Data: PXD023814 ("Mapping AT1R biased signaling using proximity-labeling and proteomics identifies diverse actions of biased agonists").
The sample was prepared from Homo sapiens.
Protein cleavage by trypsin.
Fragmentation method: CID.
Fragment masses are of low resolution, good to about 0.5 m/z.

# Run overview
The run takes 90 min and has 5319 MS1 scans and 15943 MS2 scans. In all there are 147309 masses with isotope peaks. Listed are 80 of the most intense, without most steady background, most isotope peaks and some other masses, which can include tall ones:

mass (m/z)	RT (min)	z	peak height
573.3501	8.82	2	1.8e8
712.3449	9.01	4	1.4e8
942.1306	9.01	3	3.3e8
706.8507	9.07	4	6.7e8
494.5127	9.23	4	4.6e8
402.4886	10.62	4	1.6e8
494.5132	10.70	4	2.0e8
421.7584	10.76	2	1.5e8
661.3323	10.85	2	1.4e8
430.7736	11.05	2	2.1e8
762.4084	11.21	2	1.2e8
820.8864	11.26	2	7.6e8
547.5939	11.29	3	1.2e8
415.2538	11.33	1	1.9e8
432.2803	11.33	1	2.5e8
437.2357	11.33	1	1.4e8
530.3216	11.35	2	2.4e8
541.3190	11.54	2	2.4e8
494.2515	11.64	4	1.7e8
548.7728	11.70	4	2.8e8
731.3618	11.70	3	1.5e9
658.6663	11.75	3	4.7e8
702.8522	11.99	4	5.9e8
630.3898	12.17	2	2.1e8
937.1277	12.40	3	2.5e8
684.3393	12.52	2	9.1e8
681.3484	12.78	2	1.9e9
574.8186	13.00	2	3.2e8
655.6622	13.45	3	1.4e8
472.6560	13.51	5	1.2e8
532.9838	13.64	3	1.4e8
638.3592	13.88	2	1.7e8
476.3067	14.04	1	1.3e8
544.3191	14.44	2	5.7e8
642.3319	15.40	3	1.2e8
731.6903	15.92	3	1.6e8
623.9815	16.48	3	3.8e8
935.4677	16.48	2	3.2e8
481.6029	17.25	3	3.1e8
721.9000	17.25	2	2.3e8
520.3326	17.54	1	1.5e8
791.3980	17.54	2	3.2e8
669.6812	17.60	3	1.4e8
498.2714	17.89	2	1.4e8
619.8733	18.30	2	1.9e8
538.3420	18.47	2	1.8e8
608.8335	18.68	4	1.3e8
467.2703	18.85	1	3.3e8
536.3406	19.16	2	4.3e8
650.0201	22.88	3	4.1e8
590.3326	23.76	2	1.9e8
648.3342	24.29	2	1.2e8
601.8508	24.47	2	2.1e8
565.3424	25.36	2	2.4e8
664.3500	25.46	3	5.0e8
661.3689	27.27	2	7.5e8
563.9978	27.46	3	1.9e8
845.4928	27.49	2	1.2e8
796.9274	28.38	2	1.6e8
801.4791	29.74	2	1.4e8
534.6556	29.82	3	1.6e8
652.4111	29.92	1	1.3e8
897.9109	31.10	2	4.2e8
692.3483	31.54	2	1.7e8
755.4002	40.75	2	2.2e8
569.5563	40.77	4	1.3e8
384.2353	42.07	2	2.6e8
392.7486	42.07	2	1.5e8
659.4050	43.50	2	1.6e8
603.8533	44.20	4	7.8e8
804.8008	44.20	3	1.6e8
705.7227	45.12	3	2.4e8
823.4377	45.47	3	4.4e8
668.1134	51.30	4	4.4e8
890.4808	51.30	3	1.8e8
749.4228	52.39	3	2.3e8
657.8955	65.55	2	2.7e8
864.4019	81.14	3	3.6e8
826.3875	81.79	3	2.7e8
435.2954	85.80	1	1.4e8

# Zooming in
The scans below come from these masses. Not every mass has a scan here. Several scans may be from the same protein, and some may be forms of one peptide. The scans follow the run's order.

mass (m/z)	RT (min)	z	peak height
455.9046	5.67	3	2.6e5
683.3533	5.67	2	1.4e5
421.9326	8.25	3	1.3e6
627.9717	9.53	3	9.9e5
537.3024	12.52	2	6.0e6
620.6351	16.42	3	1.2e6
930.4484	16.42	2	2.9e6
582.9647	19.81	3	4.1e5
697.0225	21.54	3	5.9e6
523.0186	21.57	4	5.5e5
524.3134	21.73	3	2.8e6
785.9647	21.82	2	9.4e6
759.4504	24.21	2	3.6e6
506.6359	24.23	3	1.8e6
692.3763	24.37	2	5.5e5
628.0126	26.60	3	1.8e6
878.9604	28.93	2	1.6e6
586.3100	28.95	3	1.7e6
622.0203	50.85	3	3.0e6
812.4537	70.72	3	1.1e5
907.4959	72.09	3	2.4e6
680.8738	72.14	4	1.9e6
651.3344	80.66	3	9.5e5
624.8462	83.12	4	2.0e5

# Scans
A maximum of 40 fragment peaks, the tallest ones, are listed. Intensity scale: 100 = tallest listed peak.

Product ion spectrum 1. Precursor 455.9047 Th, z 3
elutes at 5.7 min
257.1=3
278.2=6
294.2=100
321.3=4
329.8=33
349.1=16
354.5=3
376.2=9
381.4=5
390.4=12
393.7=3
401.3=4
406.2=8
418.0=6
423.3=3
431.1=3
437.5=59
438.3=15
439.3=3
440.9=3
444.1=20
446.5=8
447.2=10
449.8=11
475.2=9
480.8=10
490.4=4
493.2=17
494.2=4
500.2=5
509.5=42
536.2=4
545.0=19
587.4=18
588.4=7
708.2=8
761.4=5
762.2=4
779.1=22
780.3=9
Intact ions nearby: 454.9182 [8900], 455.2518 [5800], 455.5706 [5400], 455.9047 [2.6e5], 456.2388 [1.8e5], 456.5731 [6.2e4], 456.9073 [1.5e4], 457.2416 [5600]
Peak identities:
mz,ion
278.2,b3
294.2,y3^2
329.8,y4^2
349.1,b4
376.2,y1
390.4,b9^2
393.7,y5^2
406.2,b5
437.5,y6^2
449.8,p-18^3
475.2,b6-18
480.8,y7^2
490.4,y2
493.2,b6
494.2,b6 M+1
509.5,y8^2
545.0,y9^2
587.4,y3
588.4,y3 M+1
708.2,b8
761.4,b9-18
Suggested sequence: GGYAGSSQAPNK[TMT6plex]
P(correct): 99%

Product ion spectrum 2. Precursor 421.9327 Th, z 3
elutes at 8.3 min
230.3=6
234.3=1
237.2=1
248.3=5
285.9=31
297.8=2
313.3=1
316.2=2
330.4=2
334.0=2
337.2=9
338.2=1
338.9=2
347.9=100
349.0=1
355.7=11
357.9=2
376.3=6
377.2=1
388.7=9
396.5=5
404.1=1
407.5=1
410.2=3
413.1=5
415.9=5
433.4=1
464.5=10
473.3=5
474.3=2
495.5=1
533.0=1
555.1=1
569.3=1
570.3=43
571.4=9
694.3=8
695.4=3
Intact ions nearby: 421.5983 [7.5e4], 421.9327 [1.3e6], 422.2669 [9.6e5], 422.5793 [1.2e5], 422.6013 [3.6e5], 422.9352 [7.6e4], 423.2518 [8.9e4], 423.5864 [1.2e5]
Peak identities:
mz,ion
285.9,b3^2
347.9,y4^2
376.3,y1
377.2,y1 M+1
570.3,b3
571.4,b3 M+1
694.3,y4
695.4,y4 M+1
Suggested sequence: [TMT6plex]-NLIFNGK[TMT6plex]
P(correct): 35%
Alternative assignments: anything else (65%)

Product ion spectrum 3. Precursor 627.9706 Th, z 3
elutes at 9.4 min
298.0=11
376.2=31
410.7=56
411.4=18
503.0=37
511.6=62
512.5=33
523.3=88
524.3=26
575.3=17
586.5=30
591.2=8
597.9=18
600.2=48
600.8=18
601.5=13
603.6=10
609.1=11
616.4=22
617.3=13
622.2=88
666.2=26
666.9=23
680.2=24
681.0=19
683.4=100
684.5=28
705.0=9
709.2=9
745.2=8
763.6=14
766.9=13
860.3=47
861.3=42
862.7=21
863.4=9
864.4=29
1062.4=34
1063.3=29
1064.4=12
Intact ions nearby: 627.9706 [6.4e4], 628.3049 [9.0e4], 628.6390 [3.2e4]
Peak identities:
mz,ion
376.2,y1
410.7,y4^2
511.6,y6^2
523.3,y2
524.3,y2 M+1
591.2,b8-18^2
600.2,b8^2
622.2,p-18^3
680.2,b9^2
683.4,y3
684.5,y3 M+1
860.3,b5
1062.4,b7
Suggested sequence: [TMT6plex]-QC[Carbamidomethyl]VQDSDHC[Carbamidomethyl]FK[TMT6plex]
P(correct): 99%

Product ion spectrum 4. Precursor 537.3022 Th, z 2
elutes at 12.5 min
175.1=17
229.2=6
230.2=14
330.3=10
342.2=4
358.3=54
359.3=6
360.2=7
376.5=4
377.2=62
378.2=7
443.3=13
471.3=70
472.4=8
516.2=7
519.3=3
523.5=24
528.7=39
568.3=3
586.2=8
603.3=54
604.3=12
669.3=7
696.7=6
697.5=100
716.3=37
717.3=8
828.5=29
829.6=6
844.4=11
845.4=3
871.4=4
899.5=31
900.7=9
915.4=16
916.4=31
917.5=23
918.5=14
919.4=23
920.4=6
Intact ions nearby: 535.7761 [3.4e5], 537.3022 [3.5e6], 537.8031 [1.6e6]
Peak identities:
mz,ion
175.1,y1
229.2,y2-17
330.3,a1
358.3,b1
359.3,b1 M+1
360.2,y3-17
377.2,y3
378.2,y3 M+1
443.3,a2
471.3,b2
472.4,b2 M+1
528.7,p-18^2
568.3,b3
586.2,y5-17
603.3,y5
604.3,y5 M+1
669.3,a4
697.5,b4
716.3,y6
717.3,y6 M+1
828.5,b5
829.6,b5 M+1
871.4,a6
899.5,b6
Suggested sequence: [TMT6plex]-QIPEMAR
P(correct): 99%

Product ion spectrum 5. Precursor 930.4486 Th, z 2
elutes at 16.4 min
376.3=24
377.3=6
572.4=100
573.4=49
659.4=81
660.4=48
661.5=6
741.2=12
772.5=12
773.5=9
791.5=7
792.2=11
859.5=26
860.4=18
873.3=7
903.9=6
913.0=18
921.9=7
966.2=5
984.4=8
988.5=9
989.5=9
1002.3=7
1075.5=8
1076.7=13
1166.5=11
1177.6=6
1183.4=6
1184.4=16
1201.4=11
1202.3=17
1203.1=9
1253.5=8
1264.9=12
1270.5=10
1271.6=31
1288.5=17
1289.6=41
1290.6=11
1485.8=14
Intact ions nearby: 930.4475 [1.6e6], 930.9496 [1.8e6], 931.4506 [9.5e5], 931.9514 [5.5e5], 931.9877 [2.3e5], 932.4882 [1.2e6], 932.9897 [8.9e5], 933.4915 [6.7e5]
Peak identities:
mz,ion
376.3,y1
377.3,y1 M+1
572.4,y3
573.4,y3 M+1
659.4,y4
741.2,y12^2
772.5,y5
791.5,y13^2
859.5,y6
860.4,y6 M+1
984.4,b9-17
988.5,y7
1075.5,y8
1183.4,b11-18
1184.4,b11-17
1201.4,b11
1270.5,b12-18
1288.5,b12
Suggested sequence: DYTGC[Carbamidomethyl]STSESLSPVK[TMT6plex]
P(correct): 99%

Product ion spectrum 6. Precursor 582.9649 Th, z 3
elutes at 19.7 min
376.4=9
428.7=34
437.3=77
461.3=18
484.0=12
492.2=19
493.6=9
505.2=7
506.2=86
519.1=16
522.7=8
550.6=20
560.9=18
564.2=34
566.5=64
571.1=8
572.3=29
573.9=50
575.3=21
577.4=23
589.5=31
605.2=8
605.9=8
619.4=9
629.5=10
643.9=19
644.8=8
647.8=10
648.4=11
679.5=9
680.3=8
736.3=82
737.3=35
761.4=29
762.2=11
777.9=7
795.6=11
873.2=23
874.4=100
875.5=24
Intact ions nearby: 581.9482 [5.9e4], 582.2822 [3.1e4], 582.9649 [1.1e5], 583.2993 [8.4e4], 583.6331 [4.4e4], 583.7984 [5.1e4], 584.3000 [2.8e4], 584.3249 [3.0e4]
Peak identities:
mz,ion
437.3,y7^2
461.3,y4
493.6,y8^2
506.2,b6^2
519.1,b2
550.6,y9^2
589.5,y5
643.9,b8^2
679.5,y11^2 or b9^2
736.3,y6
737.3,y6 M+1
761.4,b4
777.9,b11-18^2
873.2,y7
874.4,b5
875.5,b5 M+1
Suggested sequence: [TMT6plex]-C[Carbamidomethyl]EELLHFQASQR
P(correct): 99%

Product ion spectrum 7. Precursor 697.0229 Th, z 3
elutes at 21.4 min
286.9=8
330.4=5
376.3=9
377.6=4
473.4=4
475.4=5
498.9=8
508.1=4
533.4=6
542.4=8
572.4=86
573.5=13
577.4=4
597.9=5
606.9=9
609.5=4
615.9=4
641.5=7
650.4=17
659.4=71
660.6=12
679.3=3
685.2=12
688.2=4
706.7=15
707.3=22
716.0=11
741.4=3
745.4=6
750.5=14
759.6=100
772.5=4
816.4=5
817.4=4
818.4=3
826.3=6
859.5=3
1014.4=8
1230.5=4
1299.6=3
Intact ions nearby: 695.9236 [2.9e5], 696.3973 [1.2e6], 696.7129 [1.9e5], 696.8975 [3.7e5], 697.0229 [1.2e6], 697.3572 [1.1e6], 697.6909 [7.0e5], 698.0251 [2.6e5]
Relative to scan 5, this peptide measures about 229.16 Da heavier. The peaks in common include that scan's y1, y3, y4, y5 and y6.
Peak identities:
mz,ion
286.9,y3^2
330.4,y4^2
376.3,y1
475.4,y2
498.9,b7-18^2
542.4,b8-18^2
572.4,y3
573.5,y3 M+1
606.9,b9-18^2
615.9,b9^2
641.5,y4-18
650.4,b10-18^2
659.4,y4
660.6,y4 M+1
706.7,b11-18^2
716.0,b11^2
750.5,b12-18^2
759.6,b12^2
772.5,y5
826.3,b5
859.5,y6
1014.4,b7
1230.5,b9
1299.6,b10-18
Suggested sequence: [TMT6plex]-DYTGC[Carbamidomethyl]STSESLSPVK[TMT6plex]
P(correct): 99%

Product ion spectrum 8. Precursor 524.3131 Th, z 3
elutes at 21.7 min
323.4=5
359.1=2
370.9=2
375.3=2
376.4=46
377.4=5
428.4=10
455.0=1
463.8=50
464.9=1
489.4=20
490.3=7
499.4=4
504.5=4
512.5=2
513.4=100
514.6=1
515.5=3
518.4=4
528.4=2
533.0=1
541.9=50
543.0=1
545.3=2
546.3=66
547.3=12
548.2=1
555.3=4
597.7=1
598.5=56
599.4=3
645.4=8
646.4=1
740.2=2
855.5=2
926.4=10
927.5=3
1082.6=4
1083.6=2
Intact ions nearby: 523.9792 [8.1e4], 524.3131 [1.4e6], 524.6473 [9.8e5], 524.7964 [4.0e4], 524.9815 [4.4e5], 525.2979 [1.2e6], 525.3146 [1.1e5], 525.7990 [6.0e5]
Peak identities:
mz,ion
323.4,y4^2
376.4,y1
377.4,y1 M+1
428.4,b6^2
463.8,b7^2
489.4,y2
490.3,y2 M+1
504.5,b8-18^2
513.4,b8^2
518.4,p-18^3
528.4,y3-18
541.9,b9^2
546.3,y3
547.3,y3 M+1
555.3,b3
598.5,b10^2
645.4,y4
646.4,y4 M+1
926.4,b7
927.5,b7 M+1
1082.6,b9
1083.6,b9 M+1
Suggested sequence: [TMT6plex]-EPVGQDAVGLK[TMT6plex]
P(correct): 99%

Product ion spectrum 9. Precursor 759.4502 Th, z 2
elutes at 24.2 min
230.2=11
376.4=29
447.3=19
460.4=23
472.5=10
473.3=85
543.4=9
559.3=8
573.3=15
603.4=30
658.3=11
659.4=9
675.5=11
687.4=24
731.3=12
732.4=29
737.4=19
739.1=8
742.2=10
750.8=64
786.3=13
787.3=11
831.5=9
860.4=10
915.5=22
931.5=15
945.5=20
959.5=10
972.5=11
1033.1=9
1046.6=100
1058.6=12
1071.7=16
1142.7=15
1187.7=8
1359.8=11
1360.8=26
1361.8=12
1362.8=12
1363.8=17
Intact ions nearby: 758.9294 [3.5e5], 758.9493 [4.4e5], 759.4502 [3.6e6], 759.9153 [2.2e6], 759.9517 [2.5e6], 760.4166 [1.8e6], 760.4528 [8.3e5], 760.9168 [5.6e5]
Peak identities:
mz,ion
376.4,y1
447.3,y2
460.4,b2
473.3,y7^2
573.3,b3
603.4,y4
687.4,b4
732.4,y5
750.8,p-18^2
786.3,b5
831.5,y6
915.5,b6
945.5,y7
972.5,b7
1058.6,y8
1071.7,b8
1142.7,b9
1187.7,y9
Suggested sequence: [TMT6plex]-TEINVEGVAK[TMT6plex]
P(correct): 99%

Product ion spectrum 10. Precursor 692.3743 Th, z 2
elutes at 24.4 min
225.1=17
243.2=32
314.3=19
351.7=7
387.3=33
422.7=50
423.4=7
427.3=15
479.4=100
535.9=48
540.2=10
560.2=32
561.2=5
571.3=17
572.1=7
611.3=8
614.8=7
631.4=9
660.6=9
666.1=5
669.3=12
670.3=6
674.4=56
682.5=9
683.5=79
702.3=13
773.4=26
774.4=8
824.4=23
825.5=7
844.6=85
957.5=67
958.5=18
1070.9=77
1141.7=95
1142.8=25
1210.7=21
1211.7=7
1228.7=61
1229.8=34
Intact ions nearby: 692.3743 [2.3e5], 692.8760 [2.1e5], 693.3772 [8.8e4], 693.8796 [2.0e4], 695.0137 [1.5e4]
Peak identities:
mz,ion
225.1,y2-18
243.2,y2
314.3,y3
427.3,y4 or b2-18
540.2,y5
560.2,b3
561.2,b3 M+1
611.3,y6
631.4,b4
674.4,a5
682.5,y7
683.5,p-18^2
702.3,b5
773.4,b6
774.4,b6 M+1
824.4,y9
825.5,y9 M+1
844.6,b7
957.5,b8
958.5,b8 M+1
1141.7,b10
1142.8,b10 M+1
1210.7,b11-18
1228.7,b11
1229.8,b11 M+1
Suggested sequence: [TMT6plex]-NTDAAAALLASH
P(correct): 99%

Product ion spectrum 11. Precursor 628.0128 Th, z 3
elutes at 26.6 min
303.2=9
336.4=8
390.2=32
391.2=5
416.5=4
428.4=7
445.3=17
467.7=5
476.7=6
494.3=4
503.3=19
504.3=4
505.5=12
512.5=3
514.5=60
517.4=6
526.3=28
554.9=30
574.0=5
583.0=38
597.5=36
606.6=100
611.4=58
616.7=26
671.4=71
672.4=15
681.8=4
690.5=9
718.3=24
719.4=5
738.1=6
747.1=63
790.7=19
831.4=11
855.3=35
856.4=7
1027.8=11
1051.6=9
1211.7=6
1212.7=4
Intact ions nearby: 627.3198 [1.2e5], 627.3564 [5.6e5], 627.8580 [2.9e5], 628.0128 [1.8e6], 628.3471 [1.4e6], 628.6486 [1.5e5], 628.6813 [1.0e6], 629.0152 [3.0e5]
Peak identities:
mz,ion
303.2,y2
390.2,y3
391.2,y3 M+1
416.5,y7^2
445.3,b2
467.7,b7-18^2
476.7,b7^2
503.3,y4
504.3,y4 M+1
505.5,y9-18^2
514.5,y9^2
517.4,b8-18^2
526.3,b8^2
574.0,b9-18^2
583.0,b9^2
597.5,y11-18^2
606.6,y11^2
671.4,b4
672.4,b4 M+1
690.5,b11^2
718.3,y6
738.1,b12-18^2
747.1,b12^2
790.7,b13^2
831.4,y7
855.3,b6
856.4,b6 M+1
1051.6,b8
1211.7,y11
1212.7,y11 M+1
Suggested sequence: [TMT6plex]-SQPEPSPVLSQLSQR
P(correct): 99%

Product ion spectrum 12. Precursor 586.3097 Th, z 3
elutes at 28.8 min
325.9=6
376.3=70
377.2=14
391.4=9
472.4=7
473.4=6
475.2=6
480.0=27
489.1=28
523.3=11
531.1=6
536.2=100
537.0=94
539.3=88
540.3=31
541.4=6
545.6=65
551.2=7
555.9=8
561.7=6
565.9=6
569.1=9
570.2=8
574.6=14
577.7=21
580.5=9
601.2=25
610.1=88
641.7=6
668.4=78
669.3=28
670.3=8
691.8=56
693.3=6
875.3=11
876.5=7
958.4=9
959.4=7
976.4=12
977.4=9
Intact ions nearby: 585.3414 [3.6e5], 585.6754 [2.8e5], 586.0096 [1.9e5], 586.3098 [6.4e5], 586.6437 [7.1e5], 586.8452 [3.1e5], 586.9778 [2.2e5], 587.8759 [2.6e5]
Peak identities:
mz,ion
376.3,y1
377.2,y1 M+1
391.4,y4^2
480.0,b6-18^2
489.1,b6^2
531.1,b2
536.2,b7-18^2
539.3,y2
540.3,y2 M+1
545.6,b7^2
580.5,p-18^3
601.2,b8-18^2 or b8-17^2
610.1,b8^2
668.4,y3
669.3,y3 M+1
691.8,b9^2
875.3,b5
876.5,b5 M+1
958.4,b6-18
976.4,b6
977.4,b6 M+1
Suggested sequence: [TMT6plex]-DWQSETIEYK[TMT6plex]
P(correct): 99%

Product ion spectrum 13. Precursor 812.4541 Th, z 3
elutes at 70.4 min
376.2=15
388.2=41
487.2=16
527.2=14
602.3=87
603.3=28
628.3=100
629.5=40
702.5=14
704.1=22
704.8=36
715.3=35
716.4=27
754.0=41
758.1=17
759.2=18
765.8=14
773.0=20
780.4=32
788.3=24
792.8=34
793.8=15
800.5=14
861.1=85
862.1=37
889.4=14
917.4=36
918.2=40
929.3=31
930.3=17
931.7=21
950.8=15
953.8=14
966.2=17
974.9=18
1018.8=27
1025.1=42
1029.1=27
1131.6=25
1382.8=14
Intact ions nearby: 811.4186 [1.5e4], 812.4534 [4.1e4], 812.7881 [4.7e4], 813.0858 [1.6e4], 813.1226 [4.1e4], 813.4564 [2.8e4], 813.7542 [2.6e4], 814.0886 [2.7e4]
Peak identities:
mz,ion
388.2,y3
487.2,y4
527.2,b3
602.3,y5
603.3,y5 M+1
628.3,b4
629.5,b4 M+1
704.8,b11^2
715.3,y6
754.0,b12^2
861.1,b14^2
917.4,b15^2
929.3,y8
930.3,y8 M+1
966.2,b16-18^2
974.9,b16^2
Suggested sequence: [TMT6plex]-LALTPPQAEQEVDVLDVNVR
P(correct): 90%

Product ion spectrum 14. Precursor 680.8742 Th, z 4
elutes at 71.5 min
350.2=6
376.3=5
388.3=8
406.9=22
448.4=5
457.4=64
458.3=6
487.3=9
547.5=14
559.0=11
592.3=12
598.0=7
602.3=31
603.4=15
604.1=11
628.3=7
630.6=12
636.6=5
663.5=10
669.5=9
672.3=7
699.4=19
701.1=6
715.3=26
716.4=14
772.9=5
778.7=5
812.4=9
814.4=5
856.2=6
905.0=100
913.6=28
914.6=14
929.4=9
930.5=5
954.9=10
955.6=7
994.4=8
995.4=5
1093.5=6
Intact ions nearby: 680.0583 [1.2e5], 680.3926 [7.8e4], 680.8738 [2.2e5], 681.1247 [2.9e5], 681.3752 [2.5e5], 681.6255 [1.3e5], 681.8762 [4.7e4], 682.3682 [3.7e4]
Compared with scan 13, this peptide measures about 285.13 Da heavier. Shared peaks include scan 13's y3, y4, y5, y6 and y8. Shifted by that mass: scan 13's b3 to 812.4 (b6 here), b4 to 913.6 (b7 here).
Peak identities:
mz,ion
388.3,y3
406.9,b6^2
457.4,b7^2
487.3,y4
602.3,y5
603.4,y5 M+1
628.3,b4
699.4,b5
715.3,y6
716.4,y6 M+1
812.4,b6
814.4,y7
905.0,y16^2
913.6,b7
914.6,b7 M+1
929.4,y8
930.5,y8 M+1
954.9,y17^2
994.4,b17-18^2
Suggested sequence: [TMT6plex]-TPSLALTPPQAEQEVDVLDVNVR
P(correct): 99%

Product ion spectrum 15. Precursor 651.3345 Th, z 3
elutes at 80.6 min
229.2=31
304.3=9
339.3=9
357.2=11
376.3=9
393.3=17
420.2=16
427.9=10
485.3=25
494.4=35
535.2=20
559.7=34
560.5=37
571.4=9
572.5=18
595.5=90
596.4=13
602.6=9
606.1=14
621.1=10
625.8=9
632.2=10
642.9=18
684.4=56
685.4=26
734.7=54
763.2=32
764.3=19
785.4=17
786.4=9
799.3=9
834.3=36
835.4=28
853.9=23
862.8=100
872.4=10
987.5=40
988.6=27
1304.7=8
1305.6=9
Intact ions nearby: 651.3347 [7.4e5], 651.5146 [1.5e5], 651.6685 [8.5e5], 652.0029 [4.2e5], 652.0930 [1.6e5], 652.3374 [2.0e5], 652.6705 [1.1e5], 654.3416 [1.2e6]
Peak identities:
mz,ion
229.2,y2
357.2,y3
393.3,b5^2
485.3,y4 or b7-18^2
494.4,b7^2
559.7,b8^2
571.4,b3
595.5,b9^2
684.4,b4
685.4,b4 M+1
734.7,b11^2
763.2,y6
764.3,y6 M+1
785.4,b5
786.4,b5 M+1
834.3,y7
862.8,b13^2
872.4,b6
987.5,b7
988.6,b7 M+1
1304.7,b10
Suggested sequence: [TMT6plex]-LDLITSDMADYQQPL
P(correct): 99%

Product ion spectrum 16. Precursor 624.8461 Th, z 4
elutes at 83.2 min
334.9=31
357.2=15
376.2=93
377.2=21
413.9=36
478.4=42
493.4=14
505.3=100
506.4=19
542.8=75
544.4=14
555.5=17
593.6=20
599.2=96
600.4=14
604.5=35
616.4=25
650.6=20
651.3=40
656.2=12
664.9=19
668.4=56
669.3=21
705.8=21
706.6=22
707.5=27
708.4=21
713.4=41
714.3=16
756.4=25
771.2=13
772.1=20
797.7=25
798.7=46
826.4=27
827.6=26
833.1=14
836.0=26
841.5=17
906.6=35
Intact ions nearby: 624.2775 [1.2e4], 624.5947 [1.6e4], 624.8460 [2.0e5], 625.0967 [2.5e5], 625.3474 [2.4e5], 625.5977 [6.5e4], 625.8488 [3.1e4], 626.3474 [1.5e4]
Peak identities:
mz,ion
334.9,y3^2
376.2,y1
377.2,y1 M+1
493.4,y6^2
505.3,y2
506.4,y2 M+1
593.6,y8^2
599.2,b8^2
600.4,b3
651.3,y9^2 or y3-17
668.4,y3
669.3,y3 M+1
705.8,b10^2
707.5,y10^2
713.4,b4
714.3,b4 M+1
756.4,b11^2
771.2,y11^2
826.4,b5
836.0,y12^2
841.5,b13-18^2
Suggested sequence: [TMT6plex]-IQEIIEQLDVTTSEYEK[TMT6plex]
P(correct): 90%

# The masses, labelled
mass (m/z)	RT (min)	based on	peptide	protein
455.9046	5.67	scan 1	GGYAGSSQAPNK[TMT6plex]	UBAP2
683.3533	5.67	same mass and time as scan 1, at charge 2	GGYAGSSQAPNK[TMT6plex]	UBAP2
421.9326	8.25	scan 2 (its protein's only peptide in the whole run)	[TMT6plex]-NLIFNGK[TMT6plex] (only a guess)	KATNIP, if the peptide is right (rests on one peptide)
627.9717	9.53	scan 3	[TMT6plex]-QC[Carbamidomethyl]VQDSDHC[Carbamidomethyl]FK[TMT6plex]	NOTCH2
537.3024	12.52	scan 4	[TMT6plex]-QIPEMAR	NOTCH2
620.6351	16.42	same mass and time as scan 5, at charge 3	DYTGC[Carbamidomethyl]STSESLSPVK[TMT6plex]	MPZL1
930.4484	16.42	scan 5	DYTGC[Carbamidomethyl]STSESLSPVK[TMT6plex]	MPZL1
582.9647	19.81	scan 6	[TMT6plex]-C[Carbamidomethyl]EELLHFQASQR	IKBKG
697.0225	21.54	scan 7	[TMT6plex]-DYTGC[Carbamidomethyl]STSESLSPVK[TMT6plex]	MPZL1
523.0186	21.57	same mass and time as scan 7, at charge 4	[TMT6plex]-DYTGC[Carbamidomethyl]STSESLSPVK[TMT6plex]	MPZL1
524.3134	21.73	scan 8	[TMT6plex]-EPVGQDAVGLK[TMT6plex]	NOTCH2
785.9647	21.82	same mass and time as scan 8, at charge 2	[TMT6plex]-EPVGQDAVGLK[TMT6plex]	NOTCH2
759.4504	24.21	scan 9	[TMT6plex]-TEINVEGVAK[TMT6plex]	COBLL1
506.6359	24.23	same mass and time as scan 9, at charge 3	[TMT6plex]-TEINVEGVAK[TMT6plex]	COBLL1
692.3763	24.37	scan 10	[TMT6plex]-NTDAAAALLASH	NOTCH2
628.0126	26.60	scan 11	[TMT6plex]-SQPEPSPVLSQLSQR	UBAP2
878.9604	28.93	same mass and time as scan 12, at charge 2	[TMT6plex]-DWQSETIEYK[TMT6plex]	COBLL1
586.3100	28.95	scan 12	[TMT6plex]-DWQSETIEYK[TMT6plex]	COBLL1
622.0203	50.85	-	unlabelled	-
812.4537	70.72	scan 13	[TMT6plex]-LALTPPQAEQEVDVLDVNVR	NOTCH2
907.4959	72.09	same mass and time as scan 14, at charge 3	[TMT6plex]-TPSLALTPPQAEQEVDVLDVNVR	NOTCH2
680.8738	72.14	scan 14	[TMT6plex]-TPSLALTPPQAEQEVDVLDVNVR	NOTCH2
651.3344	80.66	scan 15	[TMT6plex]-LDLITSDMADYQQPL	DCBLD1
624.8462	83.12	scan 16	[TMT6plex]-IQEIIEQLDVTTSEYEK[TMT6plex]	HSPD1

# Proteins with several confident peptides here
- Scans 1 and 11: 2 peptides of Ubiquitin-associated protein 2 (UBAP2, Q5T6F2). These scans cover residues 427-441 and 982-993 of its 1119 residues.
- Scans 3, 4, 8, 10, 13 and 14: 6 peptides of Neurogenic locus notch homolog protein 2 (NOTCH2, Q04721). These scans cover residues 1631-1653, 1728-1738, 1802-1824 and 2341-2347 of its 2471 residues.
- Scans 9 and 12: 2 peptides of Cordon-bleu protein-like 1 (COBLL1, Q53SF7). These scans cover residues 542-551 and 747-756 of its 1128 residues.